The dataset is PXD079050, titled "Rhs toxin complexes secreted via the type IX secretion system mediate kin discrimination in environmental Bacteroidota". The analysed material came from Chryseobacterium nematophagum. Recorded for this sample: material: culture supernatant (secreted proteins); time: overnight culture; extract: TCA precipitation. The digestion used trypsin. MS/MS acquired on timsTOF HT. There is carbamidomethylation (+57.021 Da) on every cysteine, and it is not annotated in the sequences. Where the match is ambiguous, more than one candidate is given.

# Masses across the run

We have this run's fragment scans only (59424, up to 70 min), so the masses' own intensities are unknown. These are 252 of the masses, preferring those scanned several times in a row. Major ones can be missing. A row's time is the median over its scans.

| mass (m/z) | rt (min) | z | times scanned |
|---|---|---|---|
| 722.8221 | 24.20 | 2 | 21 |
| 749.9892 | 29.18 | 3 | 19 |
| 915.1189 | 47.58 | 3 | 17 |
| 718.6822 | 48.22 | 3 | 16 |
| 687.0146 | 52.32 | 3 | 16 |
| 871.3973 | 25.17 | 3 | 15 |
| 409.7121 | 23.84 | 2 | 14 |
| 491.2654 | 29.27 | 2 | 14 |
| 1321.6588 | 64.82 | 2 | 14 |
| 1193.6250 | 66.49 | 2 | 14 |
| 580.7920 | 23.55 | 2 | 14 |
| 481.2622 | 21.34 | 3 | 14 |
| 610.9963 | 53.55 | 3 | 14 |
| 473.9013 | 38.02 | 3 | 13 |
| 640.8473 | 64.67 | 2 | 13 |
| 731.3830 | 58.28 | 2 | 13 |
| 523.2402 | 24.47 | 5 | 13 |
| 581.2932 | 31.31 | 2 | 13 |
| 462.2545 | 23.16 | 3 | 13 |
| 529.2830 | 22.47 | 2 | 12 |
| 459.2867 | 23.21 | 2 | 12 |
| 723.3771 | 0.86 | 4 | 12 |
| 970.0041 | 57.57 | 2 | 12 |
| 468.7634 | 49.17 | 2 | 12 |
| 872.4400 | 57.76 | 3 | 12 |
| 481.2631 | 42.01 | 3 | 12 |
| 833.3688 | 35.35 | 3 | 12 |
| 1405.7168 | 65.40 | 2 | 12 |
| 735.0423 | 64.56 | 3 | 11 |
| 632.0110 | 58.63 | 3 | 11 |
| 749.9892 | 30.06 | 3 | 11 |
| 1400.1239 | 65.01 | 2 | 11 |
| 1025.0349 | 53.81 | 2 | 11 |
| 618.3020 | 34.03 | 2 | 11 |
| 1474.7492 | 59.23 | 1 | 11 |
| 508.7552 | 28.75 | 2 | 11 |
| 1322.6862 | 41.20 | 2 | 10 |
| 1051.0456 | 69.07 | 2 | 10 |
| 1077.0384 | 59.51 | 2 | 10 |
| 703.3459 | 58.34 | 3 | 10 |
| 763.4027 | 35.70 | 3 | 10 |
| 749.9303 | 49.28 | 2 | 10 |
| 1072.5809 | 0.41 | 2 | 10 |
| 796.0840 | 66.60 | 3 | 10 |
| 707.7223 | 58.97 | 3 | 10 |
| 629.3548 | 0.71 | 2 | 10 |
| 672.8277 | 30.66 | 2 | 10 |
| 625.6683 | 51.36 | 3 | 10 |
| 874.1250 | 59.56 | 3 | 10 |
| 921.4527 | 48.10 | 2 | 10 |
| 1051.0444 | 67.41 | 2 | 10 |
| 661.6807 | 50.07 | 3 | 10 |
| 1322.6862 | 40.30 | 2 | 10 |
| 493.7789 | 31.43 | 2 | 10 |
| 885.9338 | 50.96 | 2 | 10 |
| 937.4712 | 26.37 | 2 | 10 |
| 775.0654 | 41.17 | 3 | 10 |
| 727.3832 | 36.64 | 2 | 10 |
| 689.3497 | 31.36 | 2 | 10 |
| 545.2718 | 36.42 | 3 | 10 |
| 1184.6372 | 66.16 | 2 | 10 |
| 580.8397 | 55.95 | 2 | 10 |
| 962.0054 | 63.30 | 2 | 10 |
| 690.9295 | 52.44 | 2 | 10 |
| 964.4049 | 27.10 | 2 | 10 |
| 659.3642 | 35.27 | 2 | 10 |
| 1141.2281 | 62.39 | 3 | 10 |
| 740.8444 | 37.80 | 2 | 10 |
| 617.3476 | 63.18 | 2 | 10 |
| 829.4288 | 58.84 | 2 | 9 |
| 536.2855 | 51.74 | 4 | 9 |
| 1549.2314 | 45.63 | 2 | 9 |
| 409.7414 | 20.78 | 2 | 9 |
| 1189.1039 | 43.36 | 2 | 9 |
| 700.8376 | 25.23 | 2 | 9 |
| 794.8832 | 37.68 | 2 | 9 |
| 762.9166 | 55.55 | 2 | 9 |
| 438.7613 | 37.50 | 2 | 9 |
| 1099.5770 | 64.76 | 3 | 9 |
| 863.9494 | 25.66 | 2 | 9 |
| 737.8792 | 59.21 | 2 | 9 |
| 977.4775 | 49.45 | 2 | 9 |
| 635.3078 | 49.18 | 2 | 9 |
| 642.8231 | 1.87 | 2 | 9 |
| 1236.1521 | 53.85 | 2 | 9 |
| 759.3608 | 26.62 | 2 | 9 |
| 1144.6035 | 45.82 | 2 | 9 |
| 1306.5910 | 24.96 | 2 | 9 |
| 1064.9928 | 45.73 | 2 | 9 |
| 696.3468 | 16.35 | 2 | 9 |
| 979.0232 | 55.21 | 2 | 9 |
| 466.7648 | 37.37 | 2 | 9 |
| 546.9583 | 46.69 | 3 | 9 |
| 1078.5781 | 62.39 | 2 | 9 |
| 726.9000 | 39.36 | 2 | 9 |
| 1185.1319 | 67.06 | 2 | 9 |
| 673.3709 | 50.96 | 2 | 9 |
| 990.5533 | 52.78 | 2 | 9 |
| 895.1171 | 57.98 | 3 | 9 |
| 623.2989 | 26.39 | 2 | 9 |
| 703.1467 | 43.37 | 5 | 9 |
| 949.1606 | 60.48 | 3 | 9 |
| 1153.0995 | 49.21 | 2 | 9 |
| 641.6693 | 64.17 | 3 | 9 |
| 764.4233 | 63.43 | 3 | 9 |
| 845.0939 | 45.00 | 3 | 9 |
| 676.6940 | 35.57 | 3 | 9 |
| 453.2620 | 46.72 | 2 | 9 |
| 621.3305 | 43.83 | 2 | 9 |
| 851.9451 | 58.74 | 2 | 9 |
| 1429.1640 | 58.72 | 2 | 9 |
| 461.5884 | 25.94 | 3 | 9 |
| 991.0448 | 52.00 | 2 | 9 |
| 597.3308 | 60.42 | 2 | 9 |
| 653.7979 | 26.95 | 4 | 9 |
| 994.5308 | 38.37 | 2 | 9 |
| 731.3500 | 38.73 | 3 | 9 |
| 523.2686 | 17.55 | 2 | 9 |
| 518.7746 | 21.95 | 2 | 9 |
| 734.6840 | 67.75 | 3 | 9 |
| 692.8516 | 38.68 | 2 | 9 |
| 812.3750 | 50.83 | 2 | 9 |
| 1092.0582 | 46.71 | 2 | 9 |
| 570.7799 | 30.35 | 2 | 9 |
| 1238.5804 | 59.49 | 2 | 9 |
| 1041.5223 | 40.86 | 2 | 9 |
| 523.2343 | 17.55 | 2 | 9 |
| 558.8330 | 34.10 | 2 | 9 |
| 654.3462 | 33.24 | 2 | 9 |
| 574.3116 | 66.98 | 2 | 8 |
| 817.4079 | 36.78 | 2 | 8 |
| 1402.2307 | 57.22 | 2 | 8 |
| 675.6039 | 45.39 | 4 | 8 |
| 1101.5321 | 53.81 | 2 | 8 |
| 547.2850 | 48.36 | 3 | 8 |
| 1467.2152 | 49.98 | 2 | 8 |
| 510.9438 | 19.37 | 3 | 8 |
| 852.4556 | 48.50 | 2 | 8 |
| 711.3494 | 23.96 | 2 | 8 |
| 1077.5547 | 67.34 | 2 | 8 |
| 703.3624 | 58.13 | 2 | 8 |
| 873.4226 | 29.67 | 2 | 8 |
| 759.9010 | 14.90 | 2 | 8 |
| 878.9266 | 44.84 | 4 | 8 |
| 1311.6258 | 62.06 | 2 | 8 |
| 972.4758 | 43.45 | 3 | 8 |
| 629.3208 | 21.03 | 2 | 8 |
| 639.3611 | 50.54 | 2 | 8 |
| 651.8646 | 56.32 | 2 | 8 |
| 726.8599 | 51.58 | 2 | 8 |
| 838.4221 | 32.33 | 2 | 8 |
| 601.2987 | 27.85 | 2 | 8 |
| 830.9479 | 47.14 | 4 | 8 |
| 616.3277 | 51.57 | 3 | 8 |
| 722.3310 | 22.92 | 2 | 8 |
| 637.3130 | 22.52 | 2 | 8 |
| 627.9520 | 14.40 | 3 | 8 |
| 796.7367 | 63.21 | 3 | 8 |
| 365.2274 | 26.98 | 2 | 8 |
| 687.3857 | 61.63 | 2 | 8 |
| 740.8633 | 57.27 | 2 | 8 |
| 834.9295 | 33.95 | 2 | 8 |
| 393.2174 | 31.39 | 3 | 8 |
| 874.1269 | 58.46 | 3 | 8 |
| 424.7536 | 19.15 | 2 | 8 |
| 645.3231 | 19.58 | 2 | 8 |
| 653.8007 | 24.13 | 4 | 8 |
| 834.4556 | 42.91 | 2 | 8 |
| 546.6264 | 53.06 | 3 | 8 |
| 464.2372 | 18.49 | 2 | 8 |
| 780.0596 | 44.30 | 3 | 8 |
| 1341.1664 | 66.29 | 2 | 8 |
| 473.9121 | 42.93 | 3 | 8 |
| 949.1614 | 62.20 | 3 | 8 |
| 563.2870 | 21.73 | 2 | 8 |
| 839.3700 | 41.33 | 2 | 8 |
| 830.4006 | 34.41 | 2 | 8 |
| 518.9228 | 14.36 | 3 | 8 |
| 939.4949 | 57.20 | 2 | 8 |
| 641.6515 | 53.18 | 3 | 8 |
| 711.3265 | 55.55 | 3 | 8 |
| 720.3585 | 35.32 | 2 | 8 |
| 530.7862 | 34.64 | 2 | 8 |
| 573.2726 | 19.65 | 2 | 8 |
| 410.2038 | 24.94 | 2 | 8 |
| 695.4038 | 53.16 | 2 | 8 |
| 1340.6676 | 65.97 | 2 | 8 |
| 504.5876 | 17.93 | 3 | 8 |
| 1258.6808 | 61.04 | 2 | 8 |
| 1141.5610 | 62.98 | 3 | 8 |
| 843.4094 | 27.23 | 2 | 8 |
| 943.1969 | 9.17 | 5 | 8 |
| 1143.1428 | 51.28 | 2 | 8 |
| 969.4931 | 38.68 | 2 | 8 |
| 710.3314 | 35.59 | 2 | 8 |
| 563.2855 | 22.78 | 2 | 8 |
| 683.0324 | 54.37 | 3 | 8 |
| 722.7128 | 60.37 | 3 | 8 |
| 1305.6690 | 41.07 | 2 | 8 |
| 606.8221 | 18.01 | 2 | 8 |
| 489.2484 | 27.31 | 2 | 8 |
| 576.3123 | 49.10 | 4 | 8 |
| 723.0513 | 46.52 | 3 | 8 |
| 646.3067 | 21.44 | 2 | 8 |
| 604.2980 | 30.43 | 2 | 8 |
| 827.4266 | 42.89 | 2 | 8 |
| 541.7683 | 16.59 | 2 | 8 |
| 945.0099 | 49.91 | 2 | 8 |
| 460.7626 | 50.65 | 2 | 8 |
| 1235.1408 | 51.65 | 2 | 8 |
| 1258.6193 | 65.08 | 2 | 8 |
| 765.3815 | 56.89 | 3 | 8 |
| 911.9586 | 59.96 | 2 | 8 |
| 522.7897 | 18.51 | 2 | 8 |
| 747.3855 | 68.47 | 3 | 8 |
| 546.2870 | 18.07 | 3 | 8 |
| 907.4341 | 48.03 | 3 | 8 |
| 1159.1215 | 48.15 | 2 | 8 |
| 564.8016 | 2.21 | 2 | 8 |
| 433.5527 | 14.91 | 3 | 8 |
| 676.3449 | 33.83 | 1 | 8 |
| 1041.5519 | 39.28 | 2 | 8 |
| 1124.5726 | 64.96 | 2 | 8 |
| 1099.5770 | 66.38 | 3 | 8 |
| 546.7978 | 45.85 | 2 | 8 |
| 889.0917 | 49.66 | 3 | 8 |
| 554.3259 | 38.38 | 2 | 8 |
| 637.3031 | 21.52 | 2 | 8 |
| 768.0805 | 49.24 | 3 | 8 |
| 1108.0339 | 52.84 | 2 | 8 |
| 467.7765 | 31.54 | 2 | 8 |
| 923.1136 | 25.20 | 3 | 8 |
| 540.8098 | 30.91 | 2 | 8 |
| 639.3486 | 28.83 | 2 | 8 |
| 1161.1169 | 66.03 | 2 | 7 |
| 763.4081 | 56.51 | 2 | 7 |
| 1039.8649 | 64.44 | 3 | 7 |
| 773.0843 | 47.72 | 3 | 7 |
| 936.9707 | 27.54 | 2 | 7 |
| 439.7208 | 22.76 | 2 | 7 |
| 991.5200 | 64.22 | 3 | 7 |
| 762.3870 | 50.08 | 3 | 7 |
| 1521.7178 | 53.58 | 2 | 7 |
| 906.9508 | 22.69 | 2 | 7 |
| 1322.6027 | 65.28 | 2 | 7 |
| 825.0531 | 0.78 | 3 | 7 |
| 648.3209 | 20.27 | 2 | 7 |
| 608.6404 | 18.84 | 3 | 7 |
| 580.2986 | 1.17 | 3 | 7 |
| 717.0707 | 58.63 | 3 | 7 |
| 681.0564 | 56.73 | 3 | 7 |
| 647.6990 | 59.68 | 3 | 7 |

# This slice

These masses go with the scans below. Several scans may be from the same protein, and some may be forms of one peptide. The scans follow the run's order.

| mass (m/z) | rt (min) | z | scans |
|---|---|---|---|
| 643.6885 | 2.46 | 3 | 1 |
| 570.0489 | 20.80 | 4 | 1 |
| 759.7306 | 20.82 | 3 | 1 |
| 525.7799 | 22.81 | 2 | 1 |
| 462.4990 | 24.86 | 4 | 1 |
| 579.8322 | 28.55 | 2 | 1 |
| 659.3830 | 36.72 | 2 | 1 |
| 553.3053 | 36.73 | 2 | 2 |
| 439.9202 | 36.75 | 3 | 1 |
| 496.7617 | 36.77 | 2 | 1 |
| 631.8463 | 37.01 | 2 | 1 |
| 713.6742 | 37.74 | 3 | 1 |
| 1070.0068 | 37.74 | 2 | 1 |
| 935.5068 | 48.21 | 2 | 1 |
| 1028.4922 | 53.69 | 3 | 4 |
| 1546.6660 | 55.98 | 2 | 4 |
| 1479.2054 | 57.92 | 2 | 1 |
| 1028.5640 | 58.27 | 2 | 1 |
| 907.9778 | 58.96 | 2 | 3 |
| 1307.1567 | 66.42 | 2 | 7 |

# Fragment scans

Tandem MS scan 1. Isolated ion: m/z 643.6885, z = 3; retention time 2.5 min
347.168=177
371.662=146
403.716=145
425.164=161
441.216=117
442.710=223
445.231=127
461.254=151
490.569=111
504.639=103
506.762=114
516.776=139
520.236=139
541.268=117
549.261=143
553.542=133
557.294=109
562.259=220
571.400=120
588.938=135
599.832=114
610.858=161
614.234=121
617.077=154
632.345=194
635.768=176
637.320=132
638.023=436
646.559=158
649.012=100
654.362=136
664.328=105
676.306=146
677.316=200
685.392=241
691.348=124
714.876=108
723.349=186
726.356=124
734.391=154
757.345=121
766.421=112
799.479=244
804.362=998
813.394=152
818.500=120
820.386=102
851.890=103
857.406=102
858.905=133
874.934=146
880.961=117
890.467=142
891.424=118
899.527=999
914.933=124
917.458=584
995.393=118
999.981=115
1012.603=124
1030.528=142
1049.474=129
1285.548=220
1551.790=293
Rank 1: FRENEQLLTIYYIVK, 90%
From: NUDIX hydrolase (D1632_09770, A0A3M7LAW0)
Fragment matches:
685.392  y5+
899.527  y7+ +TI
1012.603  y8+ +L
676.306  b5+
804.362  b6+ +Q
917.458  b7+ +L
1030.528  b8+ +L
506.762  b8-H2O++
557.294  b9-H2O++
638.023  prec-NH3+++
541.268  int TIYY

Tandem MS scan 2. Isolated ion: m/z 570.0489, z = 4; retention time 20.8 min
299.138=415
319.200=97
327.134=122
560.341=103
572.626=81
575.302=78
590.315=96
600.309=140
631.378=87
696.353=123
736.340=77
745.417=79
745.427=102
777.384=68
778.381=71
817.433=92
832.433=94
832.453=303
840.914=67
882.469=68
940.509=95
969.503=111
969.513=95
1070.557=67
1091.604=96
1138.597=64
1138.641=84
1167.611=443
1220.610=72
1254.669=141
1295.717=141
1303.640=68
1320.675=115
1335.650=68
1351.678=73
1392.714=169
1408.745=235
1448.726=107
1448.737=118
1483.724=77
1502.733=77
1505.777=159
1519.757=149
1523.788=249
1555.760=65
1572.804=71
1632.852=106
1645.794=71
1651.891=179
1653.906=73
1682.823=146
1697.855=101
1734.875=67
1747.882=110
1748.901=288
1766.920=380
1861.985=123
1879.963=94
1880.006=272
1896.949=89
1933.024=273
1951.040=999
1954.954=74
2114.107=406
Rank 1: YYALDKNNKPTHSNAQITAK, 99%
From: StlD/DarB family beta-ketosynthase (D1632_00690, A0A3M7LCP8)
Fragment matches:
319.200  y3+ +TAK
560.341  y5+ +QI
631.378  y6+ +A
745.417  y7+ +N
832.453  y8+ +S
969.513  y9+ +H
1070.557  y10+ +T
1167.611  y11+ +P
1295.717  y12+ +K
1523.788  y14+ +NN
1651.891  y15+ +K
1766.920  y16+ +D
1880.006  y17+ +L
940.509  y17++
1951.040  y18+ +A
2114.107  y19+ +Y
327.134  b2+ +YY
575.302  y11-H2O++
1392.714  y13-NH3+
1505.777  y14-H2O+
1748.901  y16-H2O+
1861.985  y17-H2O+
1933.024  y18-H2O+
299.138  a2+

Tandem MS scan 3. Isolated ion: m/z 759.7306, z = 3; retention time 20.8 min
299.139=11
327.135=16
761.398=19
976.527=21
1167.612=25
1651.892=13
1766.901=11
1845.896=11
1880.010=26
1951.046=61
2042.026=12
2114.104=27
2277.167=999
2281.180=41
The same neutral mass as scan 2, at another charge and at about the same time. The peaks in common include that scan's b2+, y11+, y15+, y16+, y17+, y18+ and y19+.
Rank 1: YYALDKNNKPTHSNAQITAK, 90%
From: StlD/DarB family beta-ketosynthase (D1632_00690, A0A3M7LCP8)
Fragment matches:
1167.612  y11+
1651.892  y15+
1766.901  y16+ +D
1880.010  y17+ +L
1951.046  y18+ +A
2114.104  y19+ +Y
327.135  b2+ +YY
1845.896  b16+
2042.026  b18-H2O+
299.139  a2+
2277.167  prec+

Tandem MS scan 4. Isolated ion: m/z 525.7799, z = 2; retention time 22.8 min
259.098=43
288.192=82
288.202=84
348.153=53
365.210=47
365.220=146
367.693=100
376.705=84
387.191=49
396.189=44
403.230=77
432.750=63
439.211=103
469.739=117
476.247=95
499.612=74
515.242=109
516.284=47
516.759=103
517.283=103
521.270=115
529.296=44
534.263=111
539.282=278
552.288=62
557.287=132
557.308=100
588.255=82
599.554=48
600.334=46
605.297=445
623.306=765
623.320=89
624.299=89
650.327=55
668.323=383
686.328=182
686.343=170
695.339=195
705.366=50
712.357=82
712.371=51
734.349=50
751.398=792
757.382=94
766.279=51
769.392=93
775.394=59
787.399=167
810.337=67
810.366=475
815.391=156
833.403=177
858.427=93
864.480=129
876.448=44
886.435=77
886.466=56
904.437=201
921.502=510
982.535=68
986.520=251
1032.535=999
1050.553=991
Rank 1: EGLKEEFAK, 99%
From: StlD/DarB family beta-ketosynthase (D1632_00690, A0A3M7LCP8)
Fragment matches:
365.220  y3+ +FAK
623.306  y5+ +EE
751.398  y6+ +K
864.480  y7+ +L
432.750  y7++
921.502  y8+ +G
557.287  b5+
686.343  b6+ +E
833.403  b7+ +F
904.437  b8+ +A
476.247  y4-H2O+
605.297  y5-H2O+
367.693  y6-NH3++
539.282  b5-H2O+
668.323  b6-H2O+
815.391  b7-H2O+
886.435  b8-H2O+
529.296  a5+
876.448  a8+
1050.553  prec+
348.153  int EFA

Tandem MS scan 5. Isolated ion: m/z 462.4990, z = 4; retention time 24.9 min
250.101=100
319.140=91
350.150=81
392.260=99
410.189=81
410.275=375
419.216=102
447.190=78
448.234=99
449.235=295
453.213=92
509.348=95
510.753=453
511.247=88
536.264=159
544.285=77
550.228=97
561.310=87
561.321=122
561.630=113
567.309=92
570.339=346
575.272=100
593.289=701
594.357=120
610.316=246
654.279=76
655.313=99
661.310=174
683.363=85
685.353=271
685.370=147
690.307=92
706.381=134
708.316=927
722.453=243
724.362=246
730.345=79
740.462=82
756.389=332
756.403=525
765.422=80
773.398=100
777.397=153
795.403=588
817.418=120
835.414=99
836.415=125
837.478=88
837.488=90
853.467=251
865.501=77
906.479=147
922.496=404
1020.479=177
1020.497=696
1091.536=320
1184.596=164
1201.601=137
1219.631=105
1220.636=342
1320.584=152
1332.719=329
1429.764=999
Rank 1: FGNVPLKAPSKN(+0.98)GSTGGSK, 99%
From: Plasmid pRiA4b Orf3-like domain-containing protein (D1632_07360, A0A3M7L9I8)
Fragment matches:
449.235  y5+
536.264  y6+ +S
593.289  y7+ +G
708.316  y8+ +N(+0.98)
836.415  y9+ +K
1020.497  y11+ +PS
510.753  y11++
1091.536  y12+ +A
1219.631  y13+ +K
610.316  y13++
1332.719  y14+ +L
1429.764  y15+ +P
567.309  y18+++ +GNV
319.140  b3+ +FGN
570.339  b11++
575.272  y7-H2O+
690.307  y8-H2O+
706.381  y15-H2O++
756.403  y16-NH3++
561.321  b11-H2O++
410.275  int PLKA
594.357  int PLKAPS

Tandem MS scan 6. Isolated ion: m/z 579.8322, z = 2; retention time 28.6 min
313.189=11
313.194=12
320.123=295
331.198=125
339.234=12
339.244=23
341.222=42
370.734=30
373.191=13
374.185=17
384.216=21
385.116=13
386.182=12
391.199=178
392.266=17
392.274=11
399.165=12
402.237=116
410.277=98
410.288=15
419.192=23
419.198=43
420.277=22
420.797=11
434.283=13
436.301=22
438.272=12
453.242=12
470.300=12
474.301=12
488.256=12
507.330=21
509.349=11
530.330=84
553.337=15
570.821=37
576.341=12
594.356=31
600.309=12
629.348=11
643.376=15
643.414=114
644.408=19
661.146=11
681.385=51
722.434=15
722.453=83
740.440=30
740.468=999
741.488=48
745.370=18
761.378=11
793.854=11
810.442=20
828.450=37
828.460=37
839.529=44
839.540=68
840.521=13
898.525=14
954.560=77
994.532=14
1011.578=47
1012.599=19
Rank 1: FGN(+0.98)VPLKAPSK, 99%
From: Plasmid pRiA4b Orf3-like domain-containing protein (D1632_07360, A0A3M7L9I8)
Fragment matches:
331.198  y3+ +PSK
402.237  y4+ +A
530.330  y5+ +K
643.414  y6+ +L
740.468  y7+ +P
370.734  y7++
839.540  y8+ +V
420.277  y8++
954.560  y9+ +N(+0.98)
1011.578  y10+ +G
320.123  b3+ +FGN(+0.98)
419.192  b4+ +V
828.460  b8+
313.189  y3-H2O+
722.453  y7-H2O+
810.442  b8-H2O+
994.532  b10-H2O+
391.199  a4+
570.821  prec-H2O++
410.277  int PLKA
507.330  int PLKAP

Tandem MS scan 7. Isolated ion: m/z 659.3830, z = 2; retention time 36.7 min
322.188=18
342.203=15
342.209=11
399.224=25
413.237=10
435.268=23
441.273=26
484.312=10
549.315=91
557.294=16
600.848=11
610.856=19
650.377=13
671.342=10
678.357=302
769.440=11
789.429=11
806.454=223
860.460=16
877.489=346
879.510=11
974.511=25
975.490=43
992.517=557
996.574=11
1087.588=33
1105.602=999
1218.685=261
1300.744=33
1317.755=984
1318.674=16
Rank 1: VILDAKENIFR, 99%
From: Plasmid pRiA4b Orf3-like domain-containing protein (D1632_07360, A0A3M7L9I8)
Fragment matches:
322.188  y2+ +FR
435.268  y3+ +I
549.315  y4+ +N
678.357  y5+ +E
806.454  y6+ +K
877.489  y7+ +A
992.517  y8+ +D
1105.602  y9+ +L
1218.685  y10+ +I
441.273  b4+
769.440  b7+ +AKE
996.574  b9+ +NI
789.429  y6-NH3+
860.460  y7-NH3+
974.511  y8-H2O+
975.490  y8-NH3+
1087.588  y9-H2O+
650.377  prec-H2O++
1317.755  prec+
342.203  int ILD
413.237  int ILDA

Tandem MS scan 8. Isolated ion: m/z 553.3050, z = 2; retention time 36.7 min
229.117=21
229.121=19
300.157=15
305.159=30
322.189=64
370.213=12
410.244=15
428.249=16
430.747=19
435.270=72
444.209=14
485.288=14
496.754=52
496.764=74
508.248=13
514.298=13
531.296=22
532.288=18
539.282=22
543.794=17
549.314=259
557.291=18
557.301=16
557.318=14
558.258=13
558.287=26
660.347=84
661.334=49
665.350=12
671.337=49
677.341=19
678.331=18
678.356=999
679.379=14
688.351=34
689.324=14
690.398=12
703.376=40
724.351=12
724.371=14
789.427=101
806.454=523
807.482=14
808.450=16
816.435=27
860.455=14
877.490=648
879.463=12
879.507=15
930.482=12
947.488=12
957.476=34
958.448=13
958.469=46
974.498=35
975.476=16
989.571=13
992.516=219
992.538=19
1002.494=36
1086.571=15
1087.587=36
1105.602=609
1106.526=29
Relative to scan 7, this peptide measures about 212.16 Da lighter. Shared peaks include that scan's y2+, y3+, y4+, y5+, y6+, y7+ and y8+. Shifted by that mass: that scan's b4+ to 229.117 (b2+ here), b7+ to 557.291 (b5+ here).
Rank 1: LDAKENIFR, 99%
From: Plasmid pRiA4b Orf3-like domain-containing protein (D1632_07360, A0A3M7L9I8)
Fragment matches:
322.189  y2+ +FR
435.270  y3+ +I
549.314  y4+ +N
678.356  y5+ +E
806.454  y6+ +K
877.490  y7+ +A
992.516  y8+ +D
496.764  y8++
229.117  b2+ +LD
300.157  b3+ +A
428.249  b4+ +K
557.291  b5+ +E
671.337  b6+ +N
305.159  y2-NH3+
532.288  y4-NH3+
660.347  y5-H2O+
661.334  y5-NH3+
789.427  y6-NH3+
860.455  y7-NH3+
974.498  y8-H2O+
975.476  y8-NH3+
410.244  b4-H2O+
539.282  b5-H2O+
1105.602  prec+
444.209  int DAKE

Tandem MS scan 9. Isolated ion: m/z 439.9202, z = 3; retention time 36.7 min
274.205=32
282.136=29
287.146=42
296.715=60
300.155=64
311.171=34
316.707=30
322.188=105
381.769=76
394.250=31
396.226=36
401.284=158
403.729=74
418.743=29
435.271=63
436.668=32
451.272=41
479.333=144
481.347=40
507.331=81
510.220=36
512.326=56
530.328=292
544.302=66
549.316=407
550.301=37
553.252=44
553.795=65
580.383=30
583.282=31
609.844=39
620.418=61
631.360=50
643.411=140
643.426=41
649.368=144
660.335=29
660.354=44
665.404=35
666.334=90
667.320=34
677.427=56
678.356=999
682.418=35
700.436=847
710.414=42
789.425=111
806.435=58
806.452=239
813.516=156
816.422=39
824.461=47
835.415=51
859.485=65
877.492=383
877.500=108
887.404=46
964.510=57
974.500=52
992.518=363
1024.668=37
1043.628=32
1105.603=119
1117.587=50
The same neutral mass as scan 7, in a different charge state and at about the same time. Recurring here: scan 7's y2+, y3+, y4+, y5+, y6+, y7+, y8+ and y9+.
Rank 1: VILDAKENIFR, 99%
From: Plasmid pRiA4b Orf3-like domain-containing protein (D1632_07360, A0A3M7L9I8)
Fragment matches:
322.188  y2+ +FR
435.271  y3+ +I
549.316  y4+ +N
678.356  y5+ +E
806.452  y6+ +K
403.729  y6++
877.492  y7+ +A
992.518  y8+ +D
1105.603  y9+ +L
609.844  y10++ +I
660.354  y5-H2O+
789.425  y6-NH3+
859.485  y7-H2O+
974.500  y8-H2O+
544.302  y9-H2O++
300.155  int LDA

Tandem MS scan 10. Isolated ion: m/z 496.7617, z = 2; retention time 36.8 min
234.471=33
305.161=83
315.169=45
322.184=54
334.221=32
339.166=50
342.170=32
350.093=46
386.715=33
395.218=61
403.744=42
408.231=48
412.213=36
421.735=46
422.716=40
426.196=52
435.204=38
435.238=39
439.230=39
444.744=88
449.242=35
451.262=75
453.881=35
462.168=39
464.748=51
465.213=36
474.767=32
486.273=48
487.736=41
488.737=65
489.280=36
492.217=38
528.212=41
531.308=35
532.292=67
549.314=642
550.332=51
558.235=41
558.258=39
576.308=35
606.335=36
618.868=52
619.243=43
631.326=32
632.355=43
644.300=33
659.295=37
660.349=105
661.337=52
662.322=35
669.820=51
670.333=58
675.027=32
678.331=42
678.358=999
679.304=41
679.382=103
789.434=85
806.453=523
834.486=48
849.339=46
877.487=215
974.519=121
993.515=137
Against scan 8, the neutral mass is about 113.09 Da lighter. Shared peaks include that scan's y2+, y4+, y5+, y6+ and y7+. Shifted by that mass: scan 8's b4+ to 315.169 (b3+ here), b6+ to 558.258 (b5+ here).
Rank 1: DAKENIFR, 99%
From: Plasmid pRiA4b Orf3-like domain-containing protein (D1632_07360, A0A3M7L9I8)
Fragment matches:
322.184  y2+ +FR
549.314  y4+ +NI
678.358  y5+ +E
806.453  y6+ +K
877.487  y7+ +A
315.169  b3+ +DAK
558.258  b5+ +EN
305.161  y2-NH3+
531.308  y4-H2O+
532.292  y4-NH3+
660.349  y5-H2O+
661.337  y5-NH3+
789.434  y6-NH3+
395.218  y6-NH3++
426.196  b4-H2O+

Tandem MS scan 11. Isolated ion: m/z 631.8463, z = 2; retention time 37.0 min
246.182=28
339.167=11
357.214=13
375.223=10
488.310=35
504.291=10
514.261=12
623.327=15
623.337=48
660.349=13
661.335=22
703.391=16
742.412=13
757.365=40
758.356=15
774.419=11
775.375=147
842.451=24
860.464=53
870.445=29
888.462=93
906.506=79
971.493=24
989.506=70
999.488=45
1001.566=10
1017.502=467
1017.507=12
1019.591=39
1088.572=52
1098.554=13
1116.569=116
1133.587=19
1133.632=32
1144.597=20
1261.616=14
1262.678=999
Rank 1: ENIFRDIEVK, 99%
From: Plasmid pRiA4b Orf3-like domain-containing protein (D1632_07360, A0A3M7L9I8)
Fragment matches:
246.182  y2+ +VK
375.223  y3+ +E
488.310  y4+ +I
906.506  y7+ +FRD
1019.591  y8+ +I
1133.632  y9+ +N
660.349  b5+
775.375  b6+ +D
888.462  b7+ +I
1017.502  b8+ +E
1116.569  b9+ +V
357.214  y3-H2O+
742.412  y6-NH3+
339.167  b3-H2O+
757.365  b6-H2O+
758.356  b6-NH3+
870.445  b7-H2O+
999.488  b8-H2O+
1098.554  b9-H2O+
860.464  a7+
989.506  a8+
1088.572  a9+
623.327  prec-NH3++
1262.678  prec+
514.261  int RDIE

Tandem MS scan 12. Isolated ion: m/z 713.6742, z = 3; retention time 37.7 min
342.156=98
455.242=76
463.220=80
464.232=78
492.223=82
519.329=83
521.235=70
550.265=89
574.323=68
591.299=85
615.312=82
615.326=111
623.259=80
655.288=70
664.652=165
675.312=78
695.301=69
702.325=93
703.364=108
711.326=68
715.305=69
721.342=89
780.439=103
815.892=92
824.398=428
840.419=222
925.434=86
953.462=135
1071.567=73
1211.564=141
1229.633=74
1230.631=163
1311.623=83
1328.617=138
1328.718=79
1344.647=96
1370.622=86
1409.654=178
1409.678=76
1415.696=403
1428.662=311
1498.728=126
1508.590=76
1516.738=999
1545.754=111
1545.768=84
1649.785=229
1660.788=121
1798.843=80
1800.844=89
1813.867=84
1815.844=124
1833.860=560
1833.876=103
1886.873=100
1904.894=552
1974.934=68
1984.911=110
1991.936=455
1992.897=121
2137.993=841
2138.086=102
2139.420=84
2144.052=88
Rank 1: FSAWMTADKFNHEAENLK, 99%
From: StlD/DarB family beta-ketosynthase (D1632_00690, A0A3M7LCP8)
Fragment matches:
574.323  y5+
703.364  y6+ +E
840.419  y7+ +H
1229.633  y10+ +KFN
615.312  y10++
1344.647  y11+ +D
1415.696  y12+ +A
1516.738  y13+ +T
824.398  y14++ +M
1833.860  y15+ +W
1904.894  y16+ +A
1991.936  y17+ +S
664.652  y17+++
492.223  b4+
623.259  b5+ +M
1992.897  b17+
1498.728  y13-H2O+
815.892  y14-NH3++
1815.844  y15-H2O+
1886.873  y16-H2O+
1974.934  y17-NH3+
464.232  a4+

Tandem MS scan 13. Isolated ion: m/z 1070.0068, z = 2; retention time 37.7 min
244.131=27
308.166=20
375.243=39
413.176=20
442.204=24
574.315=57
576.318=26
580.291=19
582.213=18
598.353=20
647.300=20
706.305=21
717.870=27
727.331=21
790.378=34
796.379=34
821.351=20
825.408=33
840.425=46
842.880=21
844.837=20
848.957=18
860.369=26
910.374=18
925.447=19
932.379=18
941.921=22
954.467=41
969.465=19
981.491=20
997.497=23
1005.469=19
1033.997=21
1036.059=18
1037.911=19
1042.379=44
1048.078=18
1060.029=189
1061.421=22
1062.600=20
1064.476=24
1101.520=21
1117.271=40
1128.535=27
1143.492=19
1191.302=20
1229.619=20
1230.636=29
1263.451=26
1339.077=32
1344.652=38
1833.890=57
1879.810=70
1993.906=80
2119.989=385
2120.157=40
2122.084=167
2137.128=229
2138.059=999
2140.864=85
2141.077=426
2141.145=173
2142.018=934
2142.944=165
Same neutral mass as scan 12, in a different charge state and at about the same time. The peaks in common include that scan's y5+, y7+, y10+, y11+ and y15+.
Rank 1: FSAWMTADKFNHEAENLK, 90%
From: StlD/DarB family beta-ketosynthase (D1632_00690, A0A3M7LCP8)
Fragment matches:
574.315  y5+
840.425  y7+ +HE
954.467  y8+ +N
1101.520  y9+ +F
1229.619  y10+ +K
1344.652  y11+ +D
1833.890  y15+
910.374  b8+
1879.810  b16+
706.305  b6-H2O+

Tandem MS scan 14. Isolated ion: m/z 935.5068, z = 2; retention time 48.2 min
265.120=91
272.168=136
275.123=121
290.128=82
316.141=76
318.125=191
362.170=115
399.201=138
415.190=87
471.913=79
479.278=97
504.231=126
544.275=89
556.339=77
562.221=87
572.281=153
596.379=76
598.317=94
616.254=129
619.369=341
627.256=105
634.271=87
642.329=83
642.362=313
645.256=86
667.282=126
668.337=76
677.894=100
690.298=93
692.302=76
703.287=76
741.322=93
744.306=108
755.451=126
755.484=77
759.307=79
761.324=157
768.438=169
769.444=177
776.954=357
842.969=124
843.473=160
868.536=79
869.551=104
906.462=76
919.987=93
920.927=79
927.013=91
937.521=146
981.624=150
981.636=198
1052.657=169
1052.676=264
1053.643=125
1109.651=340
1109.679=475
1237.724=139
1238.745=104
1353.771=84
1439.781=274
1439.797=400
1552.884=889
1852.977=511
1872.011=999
Rank 1: WMLSDGAGALLLQNKPR, 99%
From: StlD/DarB family beta-ketosynthase (D1632_00690, A0A3M7LCP8)
Fragment matches:
272.168  y2+ +PR
642.362  y5+ +QNK
755.451  y6+ +L
868.536  y7+ +L
981.624  y8+ +L
1052.657  y9+ +A
1109.679  y10+ +G
1237.724  y12+ +GA
619.369  y12++
1439.797  y14+ +SD
1552.884  y15+ +L
776.954  y15++
318.125  b2+ +WM
690.298  b6+
761.324  b7+ +A
768.438  y15-NH3++
290.128  a2+

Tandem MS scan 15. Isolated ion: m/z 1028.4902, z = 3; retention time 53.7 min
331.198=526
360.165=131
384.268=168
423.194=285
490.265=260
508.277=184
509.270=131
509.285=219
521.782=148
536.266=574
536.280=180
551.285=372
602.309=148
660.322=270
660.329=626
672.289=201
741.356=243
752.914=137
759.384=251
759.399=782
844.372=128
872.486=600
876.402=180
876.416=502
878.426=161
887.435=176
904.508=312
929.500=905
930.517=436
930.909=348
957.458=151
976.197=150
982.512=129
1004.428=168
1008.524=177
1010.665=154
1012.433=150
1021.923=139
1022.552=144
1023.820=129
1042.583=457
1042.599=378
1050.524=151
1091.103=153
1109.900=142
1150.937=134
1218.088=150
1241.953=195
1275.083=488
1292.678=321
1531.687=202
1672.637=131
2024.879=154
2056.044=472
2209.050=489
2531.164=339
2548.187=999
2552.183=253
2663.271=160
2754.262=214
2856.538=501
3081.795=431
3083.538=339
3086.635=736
Rank 1: ASTYLPNEPISNDEMESYLGLVNNTPSK, 90%
From: StlD/DarB family beta-ketosynthase (D1632_00690, A0A3M7LCP8)
Fragment matches:
331.198  y3+ +PSK
660.329  y6+ +NNT
759.399  y7+ +V
872.486  y8+ +L
929.500  y9+ +G
1042.583  y10+ +L
1292.678  y12+ +SY
2548.187  y23+
423.194  b4+
536.266  b5+ +L
876.416  b8+ +PNE
1531.687  b14+
2531.164  y23-NH3+
508.277  a5+
551.285  int PNEPI

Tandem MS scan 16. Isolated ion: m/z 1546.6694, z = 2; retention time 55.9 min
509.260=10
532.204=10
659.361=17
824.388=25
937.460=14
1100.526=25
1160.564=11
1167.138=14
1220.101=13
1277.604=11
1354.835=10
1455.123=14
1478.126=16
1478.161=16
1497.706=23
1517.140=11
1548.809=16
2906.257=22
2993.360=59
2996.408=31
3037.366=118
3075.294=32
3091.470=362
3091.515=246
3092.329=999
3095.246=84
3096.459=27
Rank 1: SVPLEDMSDDGDGEIMSDVYIDEAFQSK, 60%; other, 40%
From: Plasmid pRiA4b Orf3-like domain-containing protein (D1632_07360, A0A3M7L9I8), if the peptide is right
Fragment matches:
824.388  y7+
937.460  y8+ +I
1100.526  y9+ +Y
2906.257  y26+
3092.329  prec+

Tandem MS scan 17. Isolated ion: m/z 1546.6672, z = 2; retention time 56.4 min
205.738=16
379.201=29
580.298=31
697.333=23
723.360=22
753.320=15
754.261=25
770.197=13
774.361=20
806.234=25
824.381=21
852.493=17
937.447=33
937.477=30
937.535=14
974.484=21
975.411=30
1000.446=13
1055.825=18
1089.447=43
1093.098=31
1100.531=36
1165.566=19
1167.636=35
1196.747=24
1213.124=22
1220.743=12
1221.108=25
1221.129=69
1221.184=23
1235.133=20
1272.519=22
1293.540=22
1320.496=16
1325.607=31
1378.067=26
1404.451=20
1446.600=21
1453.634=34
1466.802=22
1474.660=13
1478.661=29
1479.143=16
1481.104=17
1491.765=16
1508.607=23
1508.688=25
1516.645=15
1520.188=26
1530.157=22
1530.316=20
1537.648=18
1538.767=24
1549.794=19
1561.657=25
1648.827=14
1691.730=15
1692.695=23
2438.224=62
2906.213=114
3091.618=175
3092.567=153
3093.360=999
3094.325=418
Rank 1: SVPLEDMSDDGDGEIMSDVYIDEAFQSK, 60%; other, 40%
From: Plasmid pRiA4b Orf3-like domain-containing protein (D1632_07360, A0A3M7L9I8), if the peptide is right
Fragment matches:
580.298  y5+
824.381  y7+ +DE
937.477  y8+ +I
1100.531  y9+ +Y
2906.213  y26+
1453.634  y26++
1089.447  b10+
1537.648  prec-H2O++

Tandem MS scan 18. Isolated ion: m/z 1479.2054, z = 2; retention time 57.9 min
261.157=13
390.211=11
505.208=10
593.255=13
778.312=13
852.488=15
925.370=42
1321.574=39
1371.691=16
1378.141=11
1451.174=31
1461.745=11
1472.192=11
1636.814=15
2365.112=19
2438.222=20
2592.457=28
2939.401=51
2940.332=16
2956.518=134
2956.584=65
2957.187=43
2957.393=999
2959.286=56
Rank 1: EYTAQSNMPEAVPFEGLEQDSFIIGGK, 60%; other, 40%
From: DUF4249 domain-containing protein (D1631_03610, A0A3M7TDG2), if the peptide is right
Fragment matches:
261.157  y3+ +GGK
1636.814  y15+
2365.112  y22+
593.255  b5+
925.370  b8+ +SNM
1321.574  b12+
2957.393  prec+

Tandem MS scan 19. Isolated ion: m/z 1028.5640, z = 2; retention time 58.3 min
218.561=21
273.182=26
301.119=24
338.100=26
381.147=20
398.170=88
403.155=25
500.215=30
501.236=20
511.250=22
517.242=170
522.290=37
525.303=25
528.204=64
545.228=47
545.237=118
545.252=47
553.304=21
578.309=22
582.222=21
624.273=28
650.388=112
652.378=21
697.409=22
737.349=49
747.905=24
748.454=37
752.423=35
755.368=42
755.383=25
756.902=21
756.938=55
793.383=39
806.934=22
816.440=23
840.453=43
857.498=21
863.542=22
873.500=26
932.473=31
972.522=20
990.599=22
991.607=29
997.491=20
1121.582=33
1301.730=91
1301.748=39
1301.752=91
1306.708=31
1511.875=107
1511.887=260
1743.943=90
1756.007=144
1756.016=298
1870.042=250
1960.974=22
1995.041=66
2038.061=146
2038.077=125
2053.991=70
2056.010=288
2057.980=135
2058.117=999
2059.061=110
Rank 1: ADNPFPLPVDQIVFDKLK, 90%
From: NUDIX hydrolase (D1632_09770, A0A3M7LAW0)
Fragment matches:
650.388  y5+
990.599  y8+ +QIV
1301.748  y11+ +PVD
1511.887  y13+ +PL
1756.007  y15+ +PF
1870.042  y16+ +N
398.170  b4+
545.237  b5+ +F
755.368  b7+ +PL
528.204  b5-NH3+
624.273  b6-H2O+
517.242  a5+
522.290  int PLPVD

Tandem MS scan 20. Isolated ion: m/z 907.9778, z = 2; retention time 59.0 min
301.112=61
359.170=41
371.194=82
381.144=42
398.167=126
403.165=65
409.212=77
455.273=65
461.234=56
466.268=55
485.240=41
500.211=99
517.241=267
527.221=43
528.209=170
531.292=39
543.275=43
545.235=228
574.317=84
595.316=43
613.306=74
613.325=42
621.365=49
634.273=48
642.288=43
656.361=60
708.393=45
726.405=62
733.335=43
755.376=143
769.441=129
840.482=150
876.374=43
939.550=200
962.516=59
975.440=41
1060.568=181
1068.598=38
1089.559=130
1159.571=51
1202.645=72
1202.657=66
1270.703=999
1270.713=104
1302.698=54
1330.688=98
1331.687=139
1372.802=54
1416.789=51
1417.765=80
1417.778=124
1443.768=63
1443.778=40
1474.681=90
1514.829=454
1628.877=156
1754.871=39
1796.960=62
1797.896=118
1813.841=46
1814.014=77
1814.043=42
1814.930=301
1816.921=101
Against scan 19, this peptide measures about 241.17 Da lighter. The peaks in common include that scan's b4+, b5+ and b7+. Moved by the same mass: scan 19's y5+ to 409.212 (y3+ here), y11+ to 1060.568 (y9+ here), y13+ to 1270.703 (y11+ here), y15+ to 1514.829 (y13+ here), y16+ to 1628.877 (y14+ here).
Rank 1: ADNPFPLPVDQIVFDK, 99%
From: NUDIX hydrolase (D1632_09770, A0A3M7LAW0)
Fragment matches:
409.212  y3+ +FDK
621.365  y5+ +IV
1060.568  y9+
1270.703  y11+ +PL
1417.778  y12+ +F
1514.829  y13+ +P
1628.877  y14+ +N
301.112  b3+ +ADN
398.167  b4+ +P
545.235  b5+ +F
642.288  b6+ +P
755.376  b7+ +L
381.144  b4-NH3+
527.221  b5-H2O+
528.209  b5-NH3+
517.241  a5+
1814.930  prec+
359.170  int NPF
Looks chimeric with: EQLLEICELILAENK, charge 2, m/z 907.98; its peaks: b3+ 371.194, y4+ 461.234, y5+ 574.317, b6+ 726.405, y9+ 1089.559, y10+ 1202.645, y11+ 1331.687

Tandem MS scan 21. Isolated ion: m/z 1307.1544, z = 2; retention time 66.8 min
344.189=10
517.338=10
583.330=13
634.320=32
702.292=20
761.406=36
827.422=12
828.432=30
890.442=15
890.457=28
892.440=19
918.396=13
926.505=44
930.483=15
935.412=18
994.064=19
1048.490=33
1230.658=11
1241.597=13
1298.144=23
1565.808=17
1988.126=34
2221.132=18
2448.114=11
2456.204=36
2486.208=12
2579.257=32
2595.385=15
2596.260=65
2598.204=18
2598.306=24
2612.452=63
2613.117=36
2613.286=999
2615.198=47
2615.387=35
Rank 1: SAFSLQGDELSTFNLLEEDGTIVK, 90%
From: Plasmid pRiA4b Orf3-like domain-containing protein (D1632_07360, A0A3M7L9I8)
Fragment matches:
517.338  y5+
761.406  y7+ +ED
890.442  y8+ +E
1230.658  y11+ +NLL
1565.808  y14+ +STF
2221.132  y20+
634.320  b6+
935.412  b9+ +GDE
1048.490  b10+ +L
1298.144  prec-H2O++
2613.286  prec+

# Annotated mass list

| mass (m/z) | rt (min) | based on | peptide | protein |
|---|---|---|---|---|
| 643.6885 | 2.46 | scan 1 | FRENEQLLTIYYIVK | NUDIX hydrolase (A0A3M7LAW0) |
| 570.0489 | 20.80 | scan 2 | YYALDKNNKPTHSNAQITAK | StlD/DarB family beta-ketosynthase (A0A3M7LCP8) |
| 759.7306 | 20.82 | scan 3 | YYALDKNNKPTHSNAQITAK | StlD/DarB family beta-ketosynthase (A0A3M7LCP8) |
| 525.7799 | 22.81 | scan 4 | EGLKEEFAK | StlD/DarB family beta-ketosynthase (A0A3M7LCP8) |
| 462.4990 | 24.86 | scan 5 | FGNVPLKAPSKN(+0.98)GSTGGSK | Plasmid pRiA4b Orf3-like domain-containing protein (A0A3M7L9I8) |
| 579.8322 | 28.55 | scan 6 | FGN(+0.98)VPLKAPSK | Plasmid pRiA4b Orf3-like domain-containing protein (A0A3M7L9I8) |
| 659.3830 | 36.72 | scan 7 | VILDAKENIFR | Plasmid pRiA4b Orf3-like domain-containing protein (A0A3M7L9I8) |
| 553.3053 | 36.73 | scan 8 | LDAKENIFR | Plasmid pRiA4b Orf3-like domain-containing protein (A0A3M7L9I8) |
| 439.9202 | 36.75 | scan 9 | VILDAKENIFR | Plasmid pRiA4b Orf3-like domain-containing protein (A0A3M7L9I8) |
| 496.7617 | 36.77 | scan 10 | DAKENIFR | Plasmid pRiA4b Orf3-like domain-containing protein (A0A3M7L9I8) |
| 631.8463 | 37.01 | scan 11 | ENIFRDIEVK | Plasmid pRiA4b Orf3-like domain-containing protein (A0A3M7L9I8) |
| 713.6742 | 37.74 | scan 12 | FSAWMTADKFNHEAENLK | StlD/DarB family beta-ketosynthase (A0A3M7LCP8) |
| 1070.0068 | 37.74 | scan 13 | FSAWMTADKFNHEAENLK | StlD/DarB family beta-ketosynthase (A0A3M7LCP8) |
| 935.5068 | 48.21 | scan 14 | WMLSDGAGALLLQNKPR | StlD/DarB family beta-ketosynthase (A0A3M7LCP8) |
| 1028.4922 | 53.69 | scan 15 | ASTYLPNEPISNDEMESYLGLVNNTPSK | StlD/DarB family beta-ketosynthase (A0A3M7LCP8) |
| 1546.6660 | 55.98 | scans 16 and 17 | SVPLEDMSDDGDGEIMSDVYIDEAFQSK (uncertain) | Plasmid pRiA4b Orf3-like domain-containing protein (A0A3M7L9I8), if the peptide is right |
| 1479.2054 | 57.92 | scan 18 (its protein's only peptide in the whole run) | EYTAQSNMPEAVPFEGLEQDSFIIGGK (uncertain) | DUF4249 domain-containing protein (A0A3M7TDG2), if the peptide is right (rests on one peptide) |
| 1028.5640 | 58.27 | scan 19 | ADNPFPLPVDQIVFDKLK | NUDIX hydrolase (A0A3M7LAW0) |
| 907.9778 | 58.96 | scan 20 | ADNPFPLPVDQIVFDK | NUDIX hydrolase (A0A3M7LAW0) |
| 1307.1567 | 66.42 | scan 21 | SAFSLQGDELSTFNLLEEDGTIVK | Plasmid pRiA4b Orf3-like domain-containing protein (A0A3M7L9I8) |

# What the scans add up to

- Scans 1, 19 and 20: 3 peptides of NUDIX hydrolase (D1632_09770, A0A3M7LAW0). These scans cover residues 78-92 and 117-134 of its 138 residues.
- Scans 2, 3, 4, 12, 13, 14 and 15: 5 peptides of StlD/DarB family beta-ketosynthase (D1632_00690, A0A3M7LCP8). These scans cover residues 9-36, 51-70, 155-172, 189-205 and 307-315 of its 379 residues.
- Scans 5, 6, 7, 8, 9, 10, 11 and 21: 7 peptides of Plasmid pRiA4b Orf3-like domain-containing protein (D1632_07360, A0A3M7L9I8). These scans cover residues 7-22, 36-59 and 126-144 of its 197 residues. Scans 16 and 17 may belong here too.